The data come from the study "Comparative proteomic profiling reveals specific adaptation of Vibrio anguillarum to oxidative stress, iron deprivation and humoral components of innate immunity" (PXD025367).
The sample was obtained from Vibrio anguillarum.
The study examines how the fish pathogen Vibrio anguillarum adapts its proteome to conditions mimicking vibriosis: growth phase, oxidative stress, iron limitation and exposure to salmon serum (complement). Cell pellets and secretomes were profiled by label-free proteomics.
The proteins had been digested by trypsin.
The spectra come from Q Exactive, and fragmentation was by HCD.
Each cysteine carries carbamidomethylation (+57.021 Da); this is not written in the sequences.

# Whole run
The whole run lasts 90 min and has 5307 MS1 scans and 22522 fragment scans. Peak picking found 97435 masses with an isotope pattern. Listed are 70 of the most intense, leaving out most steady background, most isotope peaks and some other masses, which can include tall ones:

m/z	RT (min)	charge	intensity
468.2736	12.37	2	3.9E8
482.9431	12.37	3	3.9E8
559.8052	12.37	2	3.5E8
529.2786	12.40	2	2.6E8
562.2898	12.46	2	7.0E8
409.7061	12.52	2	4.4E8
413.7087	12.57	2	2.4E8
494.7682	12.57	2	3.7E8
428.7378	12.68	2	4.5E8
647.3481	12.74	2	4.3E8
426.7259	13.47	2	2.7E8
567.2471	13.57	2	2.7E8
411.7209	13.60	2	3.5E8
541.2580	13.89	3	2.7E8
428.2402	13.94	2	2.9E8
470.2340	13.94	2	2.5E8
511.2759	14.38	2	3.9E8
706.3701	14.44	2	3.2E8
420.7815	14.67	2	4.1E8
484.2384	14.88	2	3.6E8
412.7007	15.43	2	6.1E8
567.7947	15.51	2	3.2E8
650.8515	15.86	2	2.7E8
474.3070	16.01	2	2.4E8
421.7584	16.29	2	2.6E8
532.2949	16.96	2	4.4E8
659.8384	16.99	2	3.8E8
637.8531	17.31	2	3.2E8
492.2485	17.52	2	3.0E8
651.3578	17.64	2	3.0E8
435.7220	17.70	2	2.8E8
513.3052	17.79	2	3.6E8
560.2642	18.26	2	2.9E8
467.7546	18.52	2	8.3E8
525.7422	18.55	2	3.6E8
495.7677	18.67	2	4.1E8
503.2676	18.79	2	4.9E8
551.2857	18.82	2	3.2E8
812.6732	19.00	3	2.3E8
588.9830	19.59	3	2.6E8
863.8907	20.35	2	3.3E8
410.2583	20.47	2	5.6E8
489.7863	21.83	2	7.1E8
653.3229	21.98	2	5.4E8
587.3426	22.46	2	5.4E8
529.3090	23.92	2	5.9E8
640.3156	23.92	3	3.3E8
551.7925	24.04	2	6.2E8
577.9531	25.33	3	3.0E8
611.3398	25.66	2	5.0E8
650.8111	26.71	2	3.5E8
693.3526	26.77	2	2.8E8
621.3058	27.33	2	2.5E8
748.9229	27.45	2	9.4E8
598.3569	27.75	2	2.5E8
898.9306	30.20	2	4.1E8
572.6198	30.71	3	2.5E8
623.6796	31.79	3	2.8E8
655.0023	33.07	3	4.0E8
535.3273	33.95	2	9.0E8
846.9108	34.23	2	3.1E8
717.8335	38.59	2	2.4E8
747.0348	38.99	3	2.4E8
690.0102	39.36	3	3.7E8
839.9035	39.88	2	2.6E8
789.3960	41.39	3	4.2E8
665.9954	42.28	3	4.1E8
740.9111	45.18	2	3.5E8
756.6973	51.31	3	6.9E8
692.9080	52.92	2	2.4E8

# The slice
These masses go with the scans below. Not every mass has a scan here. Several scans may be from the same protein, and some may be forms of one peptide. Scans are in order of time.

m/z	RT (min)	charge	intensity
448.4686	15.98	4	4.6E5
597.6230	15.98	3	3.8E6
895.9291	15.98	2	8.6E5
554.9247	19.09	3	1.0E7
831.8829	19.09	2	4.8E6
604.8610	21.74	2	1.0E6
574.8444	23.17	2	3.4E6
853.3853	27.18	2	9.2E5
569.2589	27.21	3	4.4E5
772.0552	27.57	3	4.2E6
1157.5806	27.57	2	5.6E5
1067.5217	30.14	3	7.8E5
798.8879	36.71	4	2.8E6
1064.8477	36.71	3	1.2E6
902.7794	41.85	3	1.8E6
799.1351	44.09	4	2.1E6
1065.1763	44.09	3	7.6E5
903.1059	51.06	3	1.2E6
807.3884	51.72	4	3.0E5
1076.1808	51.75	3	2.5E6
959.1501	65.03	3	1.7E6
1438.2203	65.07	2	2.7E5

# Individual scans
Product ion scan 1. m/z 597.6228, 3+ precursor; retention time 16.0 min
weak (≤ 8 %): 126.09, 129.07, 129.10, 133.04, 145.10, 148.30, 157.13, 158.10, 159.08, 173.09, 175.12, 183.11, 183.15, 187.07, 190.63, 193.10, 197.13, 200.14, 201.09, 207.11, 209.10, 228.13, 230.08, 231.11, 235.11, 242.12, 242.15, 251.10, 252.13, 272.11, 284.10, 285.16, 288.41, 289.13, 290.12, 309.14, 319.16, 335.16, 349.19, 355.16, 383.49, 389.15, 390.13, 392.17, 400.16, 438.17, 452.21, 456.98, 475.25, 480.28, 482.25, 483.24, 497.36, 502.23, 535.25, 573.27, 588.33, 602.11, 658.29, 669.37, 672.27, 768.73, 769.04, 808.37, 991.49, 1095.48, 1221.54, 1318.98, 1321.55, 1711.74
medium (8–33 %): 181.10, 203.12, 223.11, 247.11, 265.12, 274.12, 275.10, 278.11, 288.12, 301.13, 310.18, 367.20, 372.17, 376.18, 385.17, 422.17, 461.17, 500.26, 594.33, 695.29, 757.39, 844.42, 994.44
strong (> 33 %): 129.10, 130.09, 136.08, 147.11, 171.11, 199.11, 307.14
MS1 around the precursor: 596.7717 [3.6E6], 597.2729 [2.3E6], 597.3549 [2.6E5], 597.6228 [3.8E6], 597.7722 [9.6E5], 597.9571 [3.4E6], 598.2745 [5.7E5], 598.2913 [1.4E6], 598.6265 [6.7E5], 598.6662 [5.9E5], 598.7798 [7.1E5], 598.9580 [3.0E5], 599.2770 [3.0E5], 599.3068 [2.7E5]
Explained peaks: 147.11 is y1 +K | 310.18 is y2 +Y | 367.20 is y3 +G | 480.28 is y4 +L | 594.33 is y5 +N | 757.39 is y6 +Y | 844.42 is y7 +S | 991.49 is y8 +F | 200.14 is b2 +KA | 500.26 is b4 +YH | 129.10 is y1-H2O | 130.09 is y1-NH3 | 349.19 is y3-H2O | 573.27 is y10-H2O^2+ | 183.11 is b2-NH3 | 482.25 is b4-H2O | 483.24 is b4-NH3 | 242.12 is b4-NH3^2+ | 392.17 is b8-NH3^2+ | 230.08 is GGD internal | 285.16 is NLG internal | 372.17 is AYH internal | 136.08 is Y immonium
Potential peptides:
- KAYHAGGDFSYNLGYK (almost certain)
Source protein: Outer membrane protein Omp26La (O08237)

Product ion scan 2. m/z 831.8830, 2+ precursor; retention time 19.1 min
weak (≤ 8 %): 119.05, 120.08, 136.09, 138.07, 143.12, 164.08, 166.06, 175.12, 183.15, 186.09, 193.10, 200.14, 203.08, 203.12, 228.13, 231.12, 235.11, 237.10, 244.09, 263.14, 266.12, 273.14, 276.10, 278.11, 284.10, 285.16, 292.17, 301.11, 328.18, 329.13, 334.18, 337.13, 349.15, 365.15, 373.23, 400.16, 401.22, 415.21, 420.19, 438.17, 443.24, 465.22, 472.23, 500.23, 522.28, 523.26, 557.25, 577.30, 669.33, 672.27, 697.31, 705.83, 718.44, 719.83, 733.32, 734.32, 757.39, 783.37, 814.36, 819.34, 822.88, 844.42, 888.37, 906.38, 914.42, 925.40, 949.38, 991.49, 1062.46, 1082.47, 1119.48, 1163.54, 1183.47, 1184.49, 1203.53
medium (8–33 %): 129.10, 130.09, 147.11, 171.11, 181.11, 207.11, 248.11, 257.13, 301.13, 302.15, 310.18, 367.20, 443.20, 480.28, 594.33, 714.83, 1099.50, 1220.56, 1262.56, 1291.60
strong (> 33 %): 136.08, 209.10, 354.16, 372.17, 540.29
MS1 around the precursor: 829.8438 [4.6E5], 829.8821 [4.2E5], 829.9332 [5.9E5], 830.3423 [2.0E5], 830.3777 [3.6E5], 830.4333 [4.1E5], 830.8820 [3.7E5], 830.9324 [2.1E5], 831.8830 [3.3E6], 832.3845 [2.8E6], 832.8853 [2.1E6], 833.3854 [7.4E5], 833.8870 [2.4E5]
Compared with scan 1, the neutral mass is about 128.10 Da lighter. The peaks in common include that scan's y1, y2, y3, y4, y5, y6, y7 and y8. Moved by the same mass: that scan's b4 to 372.17 (b3 here).
Explained peaks: 147.11 is y1 +K | 310.18 is y2 +Y | 367.20 is y3 +G | 480.28 is y4 +L | 594.33 is y5 +N | 757.39 is y6 +Y | 844.42 is y7 +S | 991.49 is y8 +F | 1163.54 is y10 +GD | 1220.56 is y11 +G | 1291.60 is y12 +A | 714.83 is y13^2+ +H | 235.11 is b2 +AY | 372.17 is b3 +H | 443.20 is b4 +A | 500.23 is b5 +G | 557.25 is b6 +G | 672.27 is b7 +D | 819.34 is b8 +F | 906.38 is b9 +S | 1183.47 is b11 +YN | 129.10 is y1-H2O | 130.09 is y1-NH3 | 292.17 is y2-H2O | 577.30 is y5-NH3 | 1203.53 is y11-NH3 | 705.83 is y13-H2O^2+ | 354.16 is b3-H2O | 888.37 is b9-H2O | 207.11 is a2 | 415.21 is a4 | 472.23 is a5 | 822.88 is p-H2O^2+ | 143.12 is LG-CO internal | 171.11 is LG internal | 181.11 is HA-CO internal | 186.09 is AGG internal | 200.14 is NL-CO internal | 209.10 is HA internal | 228.13 is NL internal | 266.12 is HAG internal | 273.14 is YH-CO internal | 278.11 is YN internal | 285.16 is NLG internal | 301.11 is AGGD internal | 301.13 is YH internal | 334.18 is LGY internal | 365.15 is SYN internal | 120.08 is F immonium | 136.08 is Y immonium
Potential peptides:
- AYHAGGDFSYNLGYK (almost certain)
Source protein: Outer membrane protein Omp26La (O08237)

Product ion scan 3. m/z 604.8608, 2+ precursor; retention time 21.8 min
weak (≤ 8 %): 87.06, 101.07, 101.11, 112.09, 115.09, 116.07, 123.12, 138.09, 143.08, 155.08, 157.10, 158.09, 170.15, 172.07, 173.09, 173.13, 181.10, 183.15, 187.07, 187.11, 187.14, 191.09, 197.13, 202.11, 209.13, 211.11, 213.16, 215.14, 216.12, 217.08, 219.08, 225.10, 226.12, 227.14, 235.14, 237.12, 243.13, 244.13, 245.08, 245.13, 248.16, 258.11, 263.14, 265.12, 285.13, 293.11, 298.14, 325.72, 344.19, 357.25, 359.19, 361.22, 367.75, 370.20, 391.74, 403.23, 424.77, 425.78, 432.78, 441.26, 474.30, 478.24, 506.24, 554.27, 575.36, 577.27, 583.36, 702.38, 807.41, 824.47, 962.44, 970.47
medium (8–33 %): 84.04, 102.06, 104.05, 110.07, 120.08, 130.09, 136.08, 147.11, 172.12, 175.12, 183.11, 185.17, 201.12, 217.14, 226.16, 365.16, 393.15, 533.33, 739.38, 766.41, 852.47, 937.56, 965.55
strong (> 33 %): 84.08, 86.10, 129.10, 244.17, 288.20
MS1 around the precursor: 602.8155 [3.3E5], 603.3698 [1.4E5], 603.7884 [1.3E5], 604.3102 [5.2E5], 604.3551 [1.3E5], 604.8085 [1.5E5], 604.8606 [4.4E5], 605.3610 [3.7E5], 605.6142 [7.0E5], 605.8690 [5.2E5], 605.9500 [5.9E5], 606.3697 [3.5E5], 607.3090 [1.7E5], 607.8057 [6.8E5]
Explained peaks: 147.11 is y1 +K | 244.17 is y2 +P | 357.25 is y3 +L | 172.07 is b1 +(carb)-Q | 441.26 is b3 +LR | 739.38 is b6 +PNS | 370.20 is b6^2+ | 852.47 is b7 +I | 965.55 is b8 +L | 129.10 is y1-H2O | 130.09 is y1-NH3 | 226.16 is y2-H2O | 227.14 is y2-NH3 | 824.47 is a7 | 937.56 is a8 | 84.04 is Q-NH3 immonium | 84.08 is K-NH3 immonium | 86.10 is L/I immonium | 87.06 is N immonium | 101.07 is Q immonium | 101.11 is K immonium | 112.09 is R-NH3 immonium
Potential peptides:
- (carb)-QLRPNSILPK (highly likely)
Source protein: Large ribosomal subunit protein bL35 (rpmI, A0A191WAU9)

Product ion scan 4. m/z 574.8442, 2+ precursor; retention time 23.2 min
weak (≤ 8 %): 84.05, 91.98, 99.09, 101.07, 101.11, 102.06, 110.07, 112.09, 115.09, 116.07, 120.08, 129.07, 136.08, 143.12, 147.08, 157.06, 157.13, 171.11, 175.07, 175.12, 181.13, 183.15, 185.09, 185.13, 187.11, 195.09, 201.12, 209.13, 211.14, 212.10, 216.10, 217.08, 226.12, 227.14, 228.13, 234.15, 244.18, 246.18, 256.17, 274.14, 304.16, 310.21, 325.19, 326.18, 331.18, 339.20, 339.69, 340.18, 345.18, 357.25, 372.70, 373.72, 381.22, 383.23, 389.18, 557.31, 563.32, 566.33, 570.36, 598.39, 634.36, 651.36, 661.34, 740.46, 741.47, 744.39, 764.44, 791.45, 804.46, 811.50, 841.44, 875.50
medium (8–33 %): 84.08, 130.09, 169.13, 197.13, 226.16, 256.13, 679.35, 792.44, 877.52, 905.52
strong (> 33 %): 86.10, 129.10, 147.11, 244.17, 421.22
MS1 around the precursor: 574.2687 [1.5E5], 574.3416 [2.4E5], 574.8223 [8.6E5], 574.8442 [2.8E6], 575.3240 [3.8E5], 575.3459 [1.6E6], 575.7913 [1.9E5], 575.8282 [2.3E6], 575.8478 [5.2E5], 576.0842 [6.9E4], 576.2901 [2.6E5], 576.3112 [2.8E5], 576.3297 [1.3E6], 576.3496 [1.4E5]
Against scan 3, the neutral mass is about 60.03 Da lighter. Shared peaks include that scan's y1, y2 and y3. Moved by the same mass, divided by the ion's charge: scan 3's b3 to 381.22, b6 to 679.35, b6^2+ to 340.18, b7 to 792.44, b8 to 905.52.
Explained peaks: 147.11 is y1 +K | 244.17 is y2 +P | 357.25 is y3 +L | 381.22 is b3 +(pyro)-QLR | 679.35 is b6 +PNS | 340.18 is b6^2+ | 792.44 is b7 +I | 905.52 is b8 +L | 129.10 is y1-H2O | 130.09 is y1-NH3 | 226.16 is y2-H2O | 227.14 is y2-NH3 | 661.34 is b6-H2O | 331.18 is b6-H2O^2+ | 84.05 is a1 | 197.13 is a2 | 651.36 is a6 | 764.44 is a7 | 877.52 is a8 | 566.33 is p-NH3^2+ | 183.15 is LP-CO internal | 201.12 is SI internal | 211.14 is LP internal | 212.10 is PN internal | 84.08 is K-NH3 immonium | 86.10 is L/I immonium | 101.07 is Q immonium | 101.11 is K immonium | 112.09 is R-NH3 immonium
Potential peptides:
- (pyro)-QLRPNSILPK (almost certain)
Source protein: Large ribosomal subunit protein bL35 (rpmI, A0A191WAU9)

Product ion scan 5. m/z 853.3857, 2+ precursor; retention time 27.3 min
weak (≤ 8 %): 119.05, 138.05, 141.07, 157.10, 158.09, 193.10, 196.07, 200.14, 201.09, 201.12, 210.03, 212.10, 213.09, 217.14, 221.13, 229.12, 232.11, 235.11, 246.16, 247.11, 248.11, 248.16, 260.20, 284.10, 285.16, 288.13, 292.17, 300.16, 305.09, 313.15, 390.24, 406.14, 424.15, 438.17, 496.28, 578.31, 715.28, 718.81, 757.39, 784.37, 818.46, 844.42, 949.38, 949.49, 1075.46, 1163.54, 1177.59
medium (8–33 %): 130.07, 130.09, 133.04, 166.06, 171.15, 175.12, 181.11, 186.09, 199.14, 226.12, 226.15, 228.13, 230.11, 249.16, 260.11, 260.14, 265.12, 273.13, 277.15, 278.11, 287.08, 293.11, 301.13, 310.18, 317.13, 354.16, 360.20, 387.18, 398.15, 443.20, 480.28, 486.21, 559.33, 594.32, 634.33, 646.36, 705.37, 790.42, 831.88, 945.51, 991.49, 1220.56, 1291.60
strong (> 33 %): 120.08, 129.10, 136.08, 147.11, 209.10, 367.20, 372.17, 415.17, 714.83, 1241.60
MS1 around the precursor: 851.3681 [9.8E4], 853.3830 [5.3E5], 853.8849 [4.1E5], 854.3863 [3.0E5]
Against scan 2, the neutral mass is about 43.01 Da heavier. The peaks in common include that scan's y5, y6, y7, y8, y10, y11, y12 and y13^2+. Shifted by that mass: scan 2's b2 to 278.11, b3 to 415.17, b4 to 486.21, b7 to 715.28, b9 to 949.38.
Explained peaks: 147.11 is y1 +K | 310.18 is y2 +Y | 367.20 is y3 +G | 480.28 is y4 +L | 594.32 is y5 +N | 757.39 is y6 +Y | 844.42 is y7 +S | 991.49 is y8 +F | 1163.54 is y10 +GD | 1220.56 is y11 +G | 1291.60 is y12 +A | 714.83 is y13^2+ +H | 278.11 is b2 +(carb)-AY | 415.17 is b3 +H | 486.21 is b4 +A | 715.28 is b7 +GGD | 949.38 is b9 +FS | 129.10 is y1-H2O | 130.09 is y1-NH3 | 292.17 is y2-H2O | 260.11 is b2-H2O | 387.18 is a3 | 186.09 is AGG internal | 285.16 is NLG internal | 372.17 is YHA internal | 120.08 is F immonium | 136.08 is Y immonium
Potential peptides:
- (carb)-AYHAGGDFSYNLGYK (highly likely)
Source protein: Outer membrane protein Omp26La (O08237)

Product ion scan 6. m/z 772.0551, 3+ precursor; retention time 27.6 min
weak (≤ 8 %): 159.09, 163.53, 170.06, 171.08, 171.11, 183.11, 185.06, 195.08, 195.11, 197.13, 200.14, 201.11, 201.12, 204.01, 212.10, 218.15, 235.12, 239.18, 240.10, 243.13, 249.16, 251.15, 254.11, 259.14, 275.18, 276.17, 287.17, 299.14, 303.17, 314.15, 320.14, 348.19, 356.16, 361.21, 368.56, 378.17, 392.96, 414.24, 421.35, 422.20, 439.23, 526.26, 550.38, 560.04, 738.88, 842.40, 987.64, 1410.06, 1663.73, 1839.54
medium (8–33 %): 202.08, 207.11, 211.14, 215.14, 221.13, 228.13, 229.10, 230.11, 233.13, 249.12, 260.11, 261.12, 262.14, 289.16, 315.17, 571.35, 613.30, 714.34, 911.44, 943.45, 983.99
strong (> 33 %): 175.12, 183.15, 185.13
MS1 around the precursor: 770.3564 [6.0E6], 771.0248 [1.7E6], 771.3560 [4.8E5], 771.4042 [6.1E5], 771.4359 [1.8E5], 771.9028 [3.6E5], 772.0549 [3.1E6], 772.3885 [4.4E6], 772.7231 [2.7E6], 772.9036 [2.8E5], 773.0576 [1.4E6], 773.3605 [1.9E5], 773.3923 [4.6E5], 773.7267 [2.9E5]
Explained peaks: 175.12 is y1 +R | 276.17 is y2 +T | 439.23 is y3 +Y | 526.26 is y4 +S | 613.30 is y5 +S | 714.34 is y6 +T | 842.40 is y7 +Q | 943.45 is y8 +T | 983.99 is y16^2+ | 185.13 is b2 +LA | 348.19 is b3 +Y | 259.14 is y2-NH3 | 422.20 is y3-NH3 | 183.15 is PI-CO internal | 197.13 is IT-H2O internal | 200.14 is IN-CO internal | 211.14 is PI internal | 212.10 is TQ-H2O internal | 215.14 is IT internal | 228.13 is IN internal | 230.11 is TQ internal | 233.13 is YP-CO internal | 243.13 is EI internal | 261.12 is YP internal | 159.09 is W immonium
Potential peptides:
- LAYPINDRWEITQTSSYTR (almost certain)
Source protein: Outer membrane protein Omp26La (O08237)

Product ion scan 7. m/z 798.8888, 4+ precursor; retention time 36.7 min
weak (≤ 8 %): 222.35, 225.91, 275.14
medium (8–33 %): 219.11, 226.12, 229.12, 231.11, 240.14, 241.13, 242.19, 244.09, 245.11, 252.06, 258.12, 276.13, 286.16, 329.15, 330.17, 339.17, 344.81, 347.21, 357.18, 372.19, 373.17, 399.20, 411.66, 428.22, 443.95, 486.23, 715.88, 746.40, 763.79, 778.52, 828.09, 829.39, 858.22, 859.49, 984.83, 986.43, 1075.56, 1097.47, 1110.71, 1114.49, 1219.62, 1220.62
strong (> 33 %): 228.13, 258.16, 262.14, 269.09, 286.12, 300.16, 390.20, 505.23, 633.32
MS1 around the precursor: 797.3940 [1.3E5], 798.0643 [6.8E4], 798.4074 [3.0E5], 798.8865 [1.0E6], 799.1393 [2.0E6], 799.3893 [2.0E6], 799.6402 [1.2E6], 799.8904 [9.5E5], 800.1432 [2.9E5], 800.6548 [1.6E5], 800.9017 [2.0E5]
Explained peaks: 262.14 is y2 +DK | 390.20 is y3 +Q | 505.23 is y4 +D | 633.32 is y5 +K | 746.40 is y6 +L | 859.49 is y7 +L | 1075.56 is y9 +TD | 1219.62 is y11 +GS | 286.12 is b3 +NGN | 399.20 is b4 +I | 986.43 is b9 | 1114.49 is b10 +Q | 245.11 is y2-NH3 | 372.19 is y3-H2O | 373.17 is y3-NH3 | 269.09 is b3-NH3 | 1097.47 is b10-NH3 | 258.12 is a3 | 219.11 is AF internal | 228.13 is NI internal | 229.12 is EV internal | 242.19 is LK internal | 244.09 is DQ internal | 258.16 is WV-CO internal | 276.13 is GAF internal | 286.16 is WV internal | 300.16 is VAE internal | 330.17 is TDL internal | 357.18 is AEVG internal | 486.23 is WVAE internal | 1220.62 is y11 isotope
Potential peptides:
- NGNIYTHEGQWVAEVGAFGSTDLLKDQDK (highly likely)
Source protein: Outer membrane protein Omp26La (O08237)

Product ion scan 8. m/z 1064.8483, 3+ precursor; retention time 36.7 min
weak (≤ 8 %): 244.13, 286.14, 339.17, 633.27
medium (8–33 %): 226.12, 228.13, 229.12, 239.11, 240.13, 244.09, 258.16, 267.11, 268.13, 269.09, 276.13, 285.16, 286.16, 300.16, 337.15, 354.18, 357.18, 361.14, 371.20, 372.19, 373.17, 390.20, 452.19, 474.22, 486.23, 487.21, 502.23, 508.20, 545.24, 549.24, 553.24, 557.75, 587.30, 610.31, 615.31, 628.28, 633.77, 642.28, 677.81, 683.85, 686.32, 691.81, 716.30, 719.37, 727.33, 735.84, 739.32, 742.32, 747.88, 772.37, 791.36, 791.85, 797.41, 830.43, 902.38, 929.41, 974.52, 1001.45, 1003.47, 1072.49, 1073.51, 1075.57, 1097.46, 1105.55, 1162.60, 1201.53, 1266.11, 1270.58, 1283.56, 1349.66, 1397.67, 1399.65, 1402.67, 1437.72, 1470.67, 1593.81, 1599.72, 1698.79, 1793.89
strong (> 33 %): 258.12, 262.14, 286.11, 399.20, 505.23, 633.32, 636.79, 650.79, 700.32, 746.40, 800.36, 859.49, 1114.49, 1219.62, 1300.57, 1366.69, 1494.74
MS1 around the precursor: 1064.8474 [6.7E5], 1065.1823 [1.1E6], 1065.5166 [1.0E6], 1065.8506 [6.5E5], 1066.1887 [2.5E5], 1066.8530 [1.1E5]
The same neutral mass as scan 7, at another charge and at about the same time. Shared peaks include that scan's y2, y3, y4, y5, y6, y7, y9 and y11.
Explained peaks: 262.14 is y2 +DK | 390.20 is y3 +Q | 505.23 is y4 +D | 633.32 is y5 +K | 746.40 is y6 +L | 859.49 is y7 +L | 974.52 is y8 +D | 1075.57 is y9 +T | 1162.60 is y10 +S | 1219.62 is y11 +G | 610.31 is y11^2+ | 1366.69 is y12 +F | 683.85 is y12^2+ | 1437.72 is y13 +A | 719.37 is y13^2+ | 1494.74 is y14 +G | 747.88 is y14^2+ | 1593.81 is y15 +V | 797.41 is y15^2+ | 1793.89 is y17 +AE | 1397.67 is y25^2+ | 286.11 is b3 +NGN | 399.20 is b4 +I | 800.36 is b7 +YTH | 929.41 is b8 +E | 1114.49 is b10 +GQ | 557.75 is b10^2+ | 1300.57 is b11 +W | 650.79 is b11^2+ | 1399.65 is b12 +V | 700.32 is b12^2+ | 1470.67 is b13 +A | 735.84 is b13^2+ | 1599.72 is b14 +E | 1698.79 is b15 +V | 244.13 is y2-H2O | 372.19 is y3-H2O | 373.17 is y3-NH3 | 487.21 is y4-H2O | 615.31 is y5-H2O | 1349.66 is y12-NH3 | 269.09 is b3-NH3 | 545.24 is b5-NH3 | 1097.46 is b10-NH3 | 549.24 is b10-NH3^2+ | 1283.56 is b11-NH3 | 642.28 is b11-NH3^2+ | 691.81 is b12-NH3^2+ | 727.33 is b13-NH3^2+ | 791.36 is b14-H2O^2+ | 791.85 is b14-NH3^2+ | 258.12 is a3 | 371.20 is a4 | 772.37 is a7 | 228.13 is NI internal | 229.12 is EV internal | 239.11 is TH internal | 244.09 is DQ internal | 258.16 is WV-CO internal | 267.11 is HE internal | 268.13 is EVG-H2O internal | 276.13 is GAF internal | 285.16 is GNI internal | 286.14 is EVG internal | 286.16 is WV internal | 300.16 is VAE internal | 357.18 is AEVG internal | 361.14 is GSTD internal | 452.19 is HEGQ internal | 486.23 is WVAE internal
Potential peptides:
- NGNIYTHEGQWVAEVGAFGSTDLLKDQDK (almost certain)
Source protein: Outer membrane protein Omp26La (O08237)

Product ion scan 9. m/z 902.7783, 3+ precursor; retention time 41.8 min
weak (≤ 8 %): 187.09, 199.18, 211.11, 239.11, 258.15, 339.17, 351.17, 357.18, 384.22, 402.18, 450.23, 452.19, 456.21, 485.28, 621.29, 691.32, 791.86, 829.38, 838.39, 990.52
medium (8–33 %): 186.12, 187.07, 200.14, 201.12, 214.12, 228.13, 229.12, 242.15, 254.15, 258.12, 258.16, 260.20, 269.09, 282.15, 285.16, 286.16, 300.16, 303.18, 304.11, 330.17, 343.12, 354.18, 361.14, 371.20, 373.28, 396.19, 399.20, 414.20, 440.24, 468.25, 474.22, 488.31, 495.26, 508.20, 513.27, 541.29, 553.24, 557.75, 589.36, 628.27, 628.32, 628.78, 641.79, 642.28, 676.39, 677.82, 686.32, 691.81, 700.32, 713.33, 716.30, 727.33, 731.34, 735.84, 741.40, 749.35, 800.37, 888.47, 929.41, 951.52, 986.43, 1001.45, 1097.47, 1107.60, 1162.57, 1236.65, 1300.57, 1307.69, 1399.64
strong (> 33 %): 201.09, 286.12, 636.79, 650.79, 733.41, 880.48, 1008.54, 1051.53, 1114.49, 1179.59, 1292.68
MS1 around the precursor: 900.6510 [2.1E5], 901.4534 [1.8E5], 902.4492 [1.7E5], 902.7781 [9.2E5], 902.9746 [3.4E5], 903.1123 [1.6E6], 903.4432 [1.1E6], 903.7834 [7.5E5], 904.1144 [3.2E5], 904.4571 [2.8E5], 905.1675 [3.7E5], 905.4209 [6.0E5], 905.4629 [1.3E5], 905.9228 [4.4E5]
Relative to scan 8, this peptide measures about 486.21 Da lighter. Shared peaks include scan 8's b8, b10, b10^2+, b11, b11^2+, b12, b12^2+ and b13^2+. Shifted by that mass: that scan's y6 to 260.20 (y2 here), y7 to 373.28 (y3 here), y8 to 488.31 (y4 here), y9 to 589.36 (y5 here), y10 to 676.39 (y6 here).
Explained peaks: 260.20 is y2 +LK | 373.28 is y3 +L | 488.31 is y4 +D | 589.36 is y5 +T | 676.39 is y6 +S | 733.41 is y7 +G | 880.48 is y8 +F | 951.52 is y9 +A | 1008.54 is y10 +G | 1107.60 is y11 +V | 1236.65 is y12 +E | 1307.69 is y13 +A | 286.12 is b3 +NGN | 399.20 is b4 +I | 800.37 is b7 +YTH | 929.41 is b8 +E | 986.43 is b9 +G | 1114.49 is b10 +Q | 557.75 is b10^2+ | 1300.57 is b11 +W | 650.79 is b11^2+ | 1399.64 is b12 +V | 700.32 is b12^2+ | 735.84 is b13^2+ +A | 990.52 is y10-H2O | 269.09 is b3-NH3 | 1097.47 is b10-NH3 | 641.79 is b11-H2O^2+ | 642.28 is b11-NH3^2+ | 691.32 is b12-H2O^2+ | 691.81 is b12-NH3^2+ | 727.33 is b13-NH3^2+ | 791.86 is b14-NH3^2+ | 258.12 is a3 | 371.20 is a4 | 187.07 is EG internal | 200.14 is NI-CO internal | 201.09 is AE internal | 201.12 is EV-CO internal | 211.11 is EV-H2O internal | 228.13 is NI internal | 229.12 is EV internal | 239.11 is TH internal | 258.16 is WV-CO internal | 282.15 is VAE-H2O internal | 285.16 is GNI internal | 286.16 is WV internal | 300.16 is VAE internal | 304.11 is STD internal | 330.17 is TDL internal | 357.18 is AEVG internal | 361.14 is GSTD internal | 402.18 is YTH internal | 452.19 is HEGQ internal
Potential peptides:
- NGNIYTHEGQWVAEVGAFGSTDLLK (almost certain)
Source protein: Outer membrane protein Omp26La (O08237)

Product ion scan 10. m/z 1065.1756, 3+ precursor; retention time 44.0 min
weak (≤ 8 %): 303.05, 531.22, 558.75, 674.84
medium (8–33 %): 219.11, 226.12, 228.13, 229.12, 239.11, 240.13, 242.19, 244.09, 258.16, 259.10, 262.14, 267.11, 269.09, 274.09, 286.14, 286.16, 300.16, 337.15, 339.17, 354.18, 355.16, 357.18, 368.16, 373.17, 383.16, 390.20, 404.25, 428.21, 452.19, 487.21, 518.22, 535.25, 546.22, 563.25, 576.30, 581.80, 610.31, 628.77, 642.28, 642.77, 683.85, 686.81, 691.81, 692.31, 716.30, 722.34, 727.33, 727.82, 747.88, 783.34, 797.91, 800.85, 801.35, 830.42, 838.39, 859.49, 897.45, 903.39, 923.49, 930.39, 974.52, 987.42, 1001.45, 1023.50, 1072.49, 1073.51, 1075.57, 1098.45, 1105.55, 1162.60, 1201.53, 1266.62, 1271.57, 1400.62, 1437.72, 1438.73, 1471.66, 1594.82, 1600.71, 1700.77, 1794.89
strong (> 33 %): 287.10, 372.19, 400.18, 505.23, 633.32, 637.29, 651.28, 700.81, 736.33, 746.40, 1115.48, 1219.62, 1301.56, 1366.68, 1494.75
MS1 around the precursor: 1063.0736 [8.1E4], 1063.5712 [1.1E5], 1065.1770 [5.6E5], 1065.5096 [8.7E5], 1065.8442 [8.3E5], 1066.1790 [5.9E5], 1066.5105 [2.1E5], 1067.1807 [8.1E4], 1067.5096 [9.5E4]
Compared with scan 7, this peptide measures about 0.98 Da heavier. Shared peaks include that scan's y2, y3, y4, y5, y6, y7, y9 and y11. Shifted by that mass: that scan's b3 to 287.10, b4 to 400.18, b9 to 987.42, b10 to 1115.48.
Explained peaks: 262.14 is y2 +DK | 390.20 is y3 +Q | 505.23 is y4 +D | 633.32 is y5 +K | 746.40 is y6 +L | 859.49 is y7 +L | 974.52 is y8 +D | 1075.57 is y9 +T | 1162.60 is y10 +S | 581.80 is y10^2+ | 1219.62 is y11 +G | 610.31 is y11^2+ | 1366.68 is y12 +F | 683.85 is y12^2+ | 1437.72 is y13 +A | 1494.75 is y14 +G | 747.88 is y14^2+ | 897.45 is y17^2+ +AEV | 287.10 is b3 +N(deam)GN | 400.18 is b4 +I | 563.25 is b5 +Y | 801.35 is b7 +TH | 930.39 is b8 +E | 987.42 is b9 +G | 1115.48 is b10 +Q | 1301.56 is b11 +W | 651.28 is b11^2+ | 1400.62 is b12 +V | 700.81 is b12^2+ | 1471.66 is b13 +A | 736.33 is b13^2+ | 1600.71 is b14 +E | 800.85 is b14^2+ | 372.19 is y3-H2O | 373.17 is y3-NH3 | 487.21 is y4-H2O | 674.84 is y12-H2O^2+ | 269.09 is b3-H2O | 383.16 is b4-NH3 | 546.22 is b5-NH3 | 783.34 is b7-H2O | 1098.45 is b10-NH3 | 642.28 is b11-H2O^2+ | 642.77 is b11-NH3^2+ | 691.81 is b12-H2O^2+ | 727.33 is b13-H2O^2+ | 727.82 is b13-NH3^2+ | 259.10 is a3 | 535.25 is a5 | 219.11 is AF internal | 228.13 is NI internal | 229.12 is EV internal | 239.11 is TH internal | 242.19 is LK internal | 244.09 is DQ internal | 258.16 is WV-CO internal | 267.11 is HE internal | 286.14 is EVG internal | 286.16 is WV internal | 300.16 is VAE internal | 357.18 is AEVG internal | 368.16 is THE internal | 452.19 is HEGQ internal | 531.22 is YTHE internal | 692.31 is b12-H2O^2+ isotope | 1438.73 is y13 isotope
Potential peptides:
- N(deam)GNIYTHEGQWVAEVGAFGSTDLLKDQDK (highly likely)
- NGN(deam)IYTHEGQWVAEVGAFGSTDLLKDQDK (less likely)
Source protein: Outer membrane protein Omp26La (O08237)

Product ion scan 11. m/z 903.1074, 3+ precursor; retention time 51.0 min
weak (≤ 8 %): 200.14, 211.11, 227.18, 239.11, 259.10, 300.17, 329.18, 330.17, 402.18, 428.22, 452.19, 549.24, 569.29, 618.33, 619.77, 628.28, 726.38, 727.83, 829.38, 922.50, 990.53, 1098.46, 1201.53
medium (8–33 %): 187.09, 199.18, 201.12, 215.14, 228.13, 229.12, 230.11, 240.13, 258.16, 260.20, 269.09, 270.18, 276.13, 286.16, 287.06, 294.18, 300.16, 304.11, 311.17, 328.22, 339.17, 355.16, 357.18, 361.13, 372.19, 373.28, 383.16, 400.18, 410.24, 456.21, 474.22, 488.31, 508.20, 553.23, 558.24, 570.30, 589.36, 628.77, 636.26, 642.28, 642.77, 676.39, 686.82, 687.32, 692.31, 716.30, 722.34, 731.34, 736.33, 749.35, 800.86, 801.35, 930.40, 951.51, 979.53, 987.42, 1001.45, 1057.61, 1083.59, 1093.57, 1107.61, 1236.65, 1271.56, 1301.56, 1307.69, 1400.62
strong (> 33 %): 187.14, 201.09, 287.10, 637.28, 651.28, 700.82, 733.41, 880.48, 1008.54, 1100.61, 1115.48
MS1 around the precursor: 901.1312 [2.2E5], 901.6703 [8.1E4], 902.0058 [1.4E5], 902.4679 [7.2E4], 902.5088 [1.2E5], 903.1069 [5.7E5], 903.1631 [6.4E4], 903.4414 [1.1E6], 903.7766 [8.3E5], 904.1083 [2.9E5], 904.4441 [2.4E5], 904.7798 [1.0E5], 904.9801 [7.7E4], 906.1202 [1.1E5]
Relative to scan 9, this peptide measures about 0.99 Da heavier. Recurring here: that scan's y6, y7, y8, y9, y10, y11, y12 and y13. Shifted by that mass: that scan's b3 to 287.10, b4 to 400.18, b7 to 801.35, b8 to 930.40, b9 to 987.42.
Explained peaks: 260.20 is y2 +LK | 373.28 is y3 +L | 187.14 is y3^2+ | 488.31 is y4 +D | 589.36 is y5 +T | 676.39 is y6 +S | 733.41 is y7 +G | 880.48 is y8 +F | 951.51 is y9 +A | 1008.54 is y10 +G | 1107.61 is y11 +V | 1236.65 is y12 +E | 1307.69 is y13 +A | 287.10 is b3 +N(deam)GN | 400.18 is b4 +I | 801.35 is b7 +YTH | 930.40 is b8 +E | 987.42 is b9 +G | 1115.48 is b10 +Q | 558.24 is b10^2+ | 1301.56 is b11 +W | 651.28 is b11^2+ | 1400.62 is b12 +V | 700.82 is b12^2+ | 736.33 is b13^2+ +A | 800.86 is b14^2+ +E | 990.53 is y10-H2O | 269.09 is b3-H2O | 383.16 is b4-NH3 | 1098.46 is b10-NH3 | 549.24 is b10-H2O^2+ | 642.28 is b11-H2O^2+ | 642.77 is b11-NH3^2+ | 692.31 is b12-NH3^2+ | 259.10 is a3 | 372.19 is a4 | 199.18 is LL-CO internal | 200.14 is NI-CO internal | 201.09 is AE internal | 201.12 is EV-CO internal | 211.11 is EV-H2O internal | 227.18 is LL internal | 228.13 is NI internal | 229.12 is EV internal | 239.11 is TH internal | 258.16 is WV-CO internal | 276.13 is GAF internal | 286.16 is WV internal | 300.16 is VAE internal | 304.11 is STD internal | 330.17 is TDL internal | 357.18 is AEVG internal | 361.13 is GSTD internal | 402.18 is YTH internal | 452.19 is HEGQ internal
Potential peptides:
- N(deam)GNIYTHEGQWVAEVGAFGSTDLLK (more likely than not)
- NGN(deam)IYTHEGQWVAEVGAFGSTDLLK (less likely)
Source protein: Outer membrane protein Omp26La (O08237)

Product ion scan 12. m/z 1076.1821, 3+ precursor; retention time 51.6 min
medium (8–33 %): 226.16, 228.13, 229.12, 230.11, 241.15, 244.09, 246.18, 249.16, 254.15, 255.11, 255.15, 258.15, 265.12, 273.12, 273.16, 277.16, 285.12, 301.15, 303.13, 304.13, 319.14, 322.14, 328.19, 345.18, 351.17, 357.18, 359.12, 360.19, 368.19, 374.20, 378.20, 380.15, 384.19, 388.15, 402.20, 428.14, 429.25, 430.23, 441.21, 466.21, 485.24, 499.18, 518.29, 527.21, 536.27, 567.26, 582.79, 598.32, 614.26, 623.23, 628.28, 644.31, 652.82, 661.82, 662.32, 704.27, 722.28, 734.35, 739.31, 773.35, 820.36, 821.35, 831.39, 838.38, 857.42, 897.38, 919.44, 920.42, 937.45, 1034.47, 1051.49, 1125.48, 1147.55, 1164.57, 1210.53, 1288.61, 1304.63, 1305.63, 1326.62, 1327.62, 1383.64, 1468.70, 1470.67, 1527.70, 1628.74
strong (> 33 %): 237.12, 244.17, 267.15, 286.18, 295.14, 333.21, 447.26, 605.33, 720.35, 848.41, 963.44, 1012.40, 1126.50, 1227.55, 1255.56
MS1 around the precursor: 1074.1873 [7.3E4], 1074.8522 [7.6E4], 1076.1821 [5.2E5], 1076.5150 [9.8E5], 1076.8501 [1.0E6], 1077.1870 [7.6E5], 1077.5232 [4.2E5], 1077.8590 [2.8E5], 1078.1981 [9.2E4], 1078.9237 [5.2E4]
Explained peaks: 246.18 is y2 +VK | 333.21 is y3 +S | 447.26 is y4 +N | 518.29 is y5 +A | 605.33 is y6 +S | 720.35 is y7 +D | 848.41 is y8 +Q | 963.44 is y9 +D | 1126.50 is y10 +Y | 1227.55 is y11 +T | 1326.62 is y12 +V | 1383.64 is y13 +G | 1470.67 is y14 +S | 1527.70 is y15 +G | 1628.74 is y16 +T | 295.14 is b2 +FF | 466.21 is b4 +GN | 567.26 is b5 +T | 739.31 is b7 +GD | 838.38 is b8 +V | 937.45 is b9 +V | 1051.49 is b10 +N | 1164.57 is b11 +L | 429.25 is y4-H2O | 430.23 is y4-NH3 | 831.39 is y8-NH3 | 1210.53 is y11-NH3 | 722.28 is b7-NH3 | 820.36 is b8-H2O | 821.35 is b8-NH3 | 919.44 is b9-H2O | 920.42 is b9-NH3 | 1034.47 is b10-NH3 | 1147.55 is b11-NH3 | 1304.63 is b13-H2O | 267.15 is a2 | 228.13 is NL internal | 237.12 is TY-CO internal | 244.09 is DQ internal | 249.16 is YL-CO internal | 255.11 is GNT-H2O internal | 258.15 is GVT internal | 265.12 is TY internal | 273.12 is GNT internal | 277.16 is YL internal | 301.15 is NSV internal | 303.13 is TGSG internal | 304.13 is GTY-H2O internal | 319.14 is FGN internal | 322.14 is GTY internal | 345.18 is SGVT internal | 359.12 is DQD internal | 360.19 is TYL-H2O internal | 378.20 is TYL internal | 380.15 is TYD internal | 388.15 is NTGD internal | 1305.63 is b13-H2O isotope | 1327.62 is y12 isotope
Potential peptides:
- FFGNTGDVVNLGTYLTGSGVTYDQDSANSVK (almost certain)
Source protein: Outer membrane protein Omp26La (O08237)

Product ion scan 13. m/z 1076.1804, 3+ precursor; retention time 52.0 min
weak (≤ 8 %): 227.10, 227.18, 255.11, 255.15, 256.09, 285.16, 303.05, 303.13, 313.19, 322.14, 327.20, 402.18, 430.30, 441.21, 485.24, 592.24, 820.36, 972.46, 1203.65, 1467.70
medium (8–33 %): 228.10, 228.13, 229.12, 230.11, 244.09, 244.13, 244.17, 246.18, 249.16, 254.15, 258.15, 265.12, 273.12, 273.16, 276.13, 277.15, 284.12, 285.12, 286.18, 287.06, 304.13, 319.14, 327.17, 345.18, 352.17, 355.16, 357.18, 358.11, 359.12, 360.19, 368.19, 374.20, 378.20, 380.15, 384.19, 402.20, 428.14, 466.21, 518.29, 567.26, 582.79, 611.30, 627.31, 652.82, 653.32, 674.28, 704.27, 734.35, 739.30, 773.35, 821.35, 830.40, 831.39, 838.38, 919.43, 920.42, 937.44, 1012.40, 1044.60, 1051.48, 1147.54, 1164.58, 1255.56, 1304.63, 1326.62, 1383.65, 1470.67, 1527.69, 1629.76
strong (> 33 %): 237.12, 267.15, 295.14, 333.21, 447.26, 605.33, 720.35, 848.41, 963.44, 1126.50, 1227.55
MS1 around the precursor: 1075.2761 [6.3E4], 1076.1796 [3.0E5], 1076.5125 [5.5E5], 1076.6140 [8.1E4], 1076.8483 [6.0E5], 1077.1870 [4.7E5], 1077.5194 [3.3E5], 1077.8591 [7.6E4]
The same precursor as scan 12 and at about the same time. Shared peaks include that scan's y8, y9, y10, y11, y12, y13, y14 and y15.
Explained peaks: 246.18 is y2 +VK | 333.21 is y3 +S | 447.26 is y4 +N | 518.29 is y5 +A | 605.33 is y6 +S | 720.35 is y7 +D | 848.41 is y8 +Q | 963.44 is y9 +D | 1126.50 is y10 +Y | 1227.55 is y11 +T | 1326.62 is y12 +V | 1383.65 is y13 +G | 1470.67 is y14 +S | 1527.69 is y15 +G | 295.14 is b2 +FF | 352.17 is b3 +G | 466.21 is b4 +N | 567.26 is b5 +T | 739.30 is b7 +GD | 838.38 is b8 +V | 937.44 is b9 +V | 1051.48 is b10 +N | 1164.58 is b11 +L | 830.40 is y8-H2O | 831.39 is y8-NH3 | 820.36 is b8-H2O | 821.35 is b8-NH3 | 919.43 is b9-H2O | 920.42 is b9-NH3 | 1147.54 is b11-NH3 | 1304.63 is b13-H2O | 1467.70 is b14-H2O | 267.15 is a2 | 228.13 is NL internal | 237.12 is TY-CO internal | 244.09 is DQ internal | 244.13 is SGV internal | 249.16 is YL-CO internal | 255.11 is GNT-H2O internal | 258.15 is GVT internal | 265.12 is TY internal | 273.12 is GNT internal | 277.15 is YL internal | 285.16 is NLG internal | 303.13 is TGSG internal | 304.13 is GTY-H2O internal | 313.19 is VVN internal | 319.14 is FGN internal | 322.14 is GTY internal | 327.20 is VNL internal | 345.18 is SGVT internal | 359.12 is DQD internal | 360.19 is TYL-H2O internal | 378.20 is TYL internal | 380.15 is TYD internal
Potential peptides:
- FFGNTGDVVNLGTYLTGSGVTYDQDSANSVK (almost certain)
Source protein: Outer membrane protein Omp26La (O08237)

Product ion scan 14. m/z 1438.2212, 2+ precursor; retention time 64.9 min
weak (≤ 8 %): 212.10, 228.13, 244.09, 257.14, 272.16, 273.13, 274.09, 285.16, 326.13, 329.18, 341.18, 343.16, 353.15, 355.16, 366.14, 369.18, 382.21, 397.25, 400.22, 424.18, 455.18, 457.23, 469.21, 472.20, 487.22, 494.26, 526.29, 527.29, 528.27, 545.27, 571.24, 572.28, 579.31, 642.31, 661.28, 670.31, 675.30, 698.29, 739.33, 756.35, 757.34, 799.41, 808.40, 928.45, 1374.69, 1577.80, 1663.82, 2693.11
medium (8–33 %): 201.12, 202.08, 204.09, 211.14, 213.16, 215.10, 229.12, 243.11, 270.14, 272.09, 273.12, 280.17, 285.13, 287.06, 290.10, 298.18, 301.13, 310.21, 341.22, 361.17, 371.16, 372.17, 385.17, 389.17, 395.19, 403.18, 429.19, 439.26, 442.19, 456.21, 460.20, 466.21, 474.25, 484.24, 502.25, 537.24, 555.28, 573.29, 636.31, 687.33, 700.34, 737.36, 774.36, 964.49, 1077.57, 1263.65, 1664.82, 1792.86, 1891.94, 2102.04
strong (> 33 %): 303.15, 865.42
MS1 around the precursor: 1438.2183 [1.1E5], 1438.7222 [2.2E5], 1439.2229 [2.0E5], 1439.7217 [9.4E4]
Explained peaks: 303.15 is y2 +HF | 466.21 is y3 +Y | 537.24 is y4 +A | 636.31 is y5 +V | 737.36 is y6 +T | 808.40 is y7 +A | 865.42 is y8 +G | 964.49 is y9 +V | 1077.57 is y10 +L | 1263.65 is y11 +W | 1663.82 is y15 | 1792.86 is y16 +E | 1891.94 is y17 +V | 201.12 is b2 +LS | 403.18 is b4 +SD | 502.25 is b5 +V | 573.29 is b6 +A | 687.33 is b7 +N | 774.36 is b8 +S | 285.13 is y2-H2O | 1374.69 is y12-NH3 | 270.14 is b3-H2O | 385.17 is b4-H2O | 484.24 is b5-H2O | 555.28 is b6-H2O | 670.31 is b7-NH3 | 756.35 is b8-H2O | 757.34 is b8-NH3 | 474.25 is a5 | 202.08 is NS internal | 211.14 is PI internal | 213.16 is IV internal | 215.10 is DV internal | 228.13 is VGA internal | 229.12 is VE internal | 243.11 is NQ internal | 272.09 is SSD-H2O internal | 272.16 is ATV internal | 273.12 is ANS internal | 273.13 is YH-CO internal | 280.17 is SPI-H2O internal | 285.16 is VAN internal | 290.10 is SSD internal | 298.18 is SPI internal | 301.13 is YH internal | 310.21 is PIV internal | 329.18 is VGAT internal | 341.22 is LVGA internal | 372.17 is AYH internal | 389.17 is SSDV internal | 397.25 is SPIV internal | 429.19 is NQW internal | 439.26 is PIVE internal | 526.29 is PIVES internal
Potential peptides:
- LSSDVANSPIVESANQWLVGATVAYHF (almost certain)
Source protein: a variant or close relative of Outer membrane protein Omp26La (O08237)

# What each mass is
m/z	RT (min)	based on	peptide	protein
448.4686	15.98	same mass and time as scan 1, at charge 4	KAYHAGGDFSYNLGYK	Outer membrane protein Omp26La (O08237)
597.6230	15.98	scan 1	KAYHAGGDFSYNLGYK	Outer membrane protein Omp26La (O08237)
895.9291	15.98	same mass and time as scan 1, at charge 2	KAYHAGGDFSYNLGYK	Outer membrane protein Omp26La (O08237)
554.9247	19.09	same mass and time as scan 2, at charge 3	AYHAGGDFSYNLGYK	Outer membrane protein Omp26La (O08237)
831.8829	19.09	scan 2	AYHAGGDFSYNLGYK	Outer membrane protein Omp26La (O08237)
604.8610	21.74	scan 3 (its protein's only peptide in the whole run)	(carb)-QLRPNSILPK	rpmI (rests on one peptide)
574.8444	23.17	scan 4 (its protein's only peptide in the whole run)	(pyro)-QLRPNSILPK	rpmI (rests on one peptide)
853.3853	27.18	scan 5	(carb)-AYHAGGDFSYNLGYK	Outer membrane protein Omp26La (O08237)
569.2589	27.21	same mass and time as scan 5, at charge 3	(carb)-AYHAGGDFSYNLGYK	Outer membrane protein Omp26La (O08237)
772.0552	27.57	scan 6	LAYPINDRWEITQTSSYTR	Outer membrane protein Omp26La (O08237)
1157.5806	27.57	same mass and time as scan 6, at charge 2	LAYPINDRWEITQTSSYTR	Outer membrane protein Omp26La (O08237)
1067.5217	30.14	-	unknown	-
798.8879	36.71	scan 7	NGNIYTHEGQWVAEVGAFGSTDLLKDQDK	Outer membrane protein Omp26La (O08237)
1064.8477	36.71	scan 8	NGNIYTHEGQWVAEVGAFGSTDLLKDQDK	Outer membrane protein Omp26La (O08237)
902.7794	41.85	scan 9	NGNIYTHEGQWVAEVGAFGSTDLLK	Outer membrane protein Omp26La (O08237)
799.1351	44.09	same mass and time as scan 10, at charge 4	N(deam)GNIYTHEGQWVAEVGAFGSTDLLKDQDK (site uncertain)	Outer membrane protein Omp26La (O08237)
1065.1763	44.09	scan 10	N(deam)GNIYTHEGQWVAEVGAFGSTDLLKDQDK (site uncertain)	Outer membrane protein Omp26La (O08237)
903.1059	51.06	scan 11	N(deam)GNIYTHEGQWVAEVGAFGSTDLLK (site uncertain)	Outer membrane protein Omp26La (O08237)
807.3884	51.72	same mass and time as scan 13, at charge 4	FFGNTGDVVNLGTYLTGSGVTYDQDSANSVK	Outer membrane protein Omp26La (O08237)
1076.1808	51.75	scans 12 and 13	FFGNTGDVVNLGTYLTGSGVTYDQDSANSVK	Outer membrane protein Omp26La (O08237)
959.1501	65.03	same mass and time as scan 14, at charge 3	LSSDVANSPIVESANQWLVGATVAYHF	a variant or close relative of Outer membrane protein Omp26La (O08237)
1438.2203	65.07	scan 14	LSSDVANSPIVESANQWLVGATVAYHF	a variant or close relative of Outer membrane protein Omp26La (O08237)

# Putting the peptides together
- Scans 1, 2, 5, 6, 7, 8, 9, 10, 11, 12, 13 and 14: 7 peptides of Outer membrane protein Omp26La (O08237) or of its close relatives.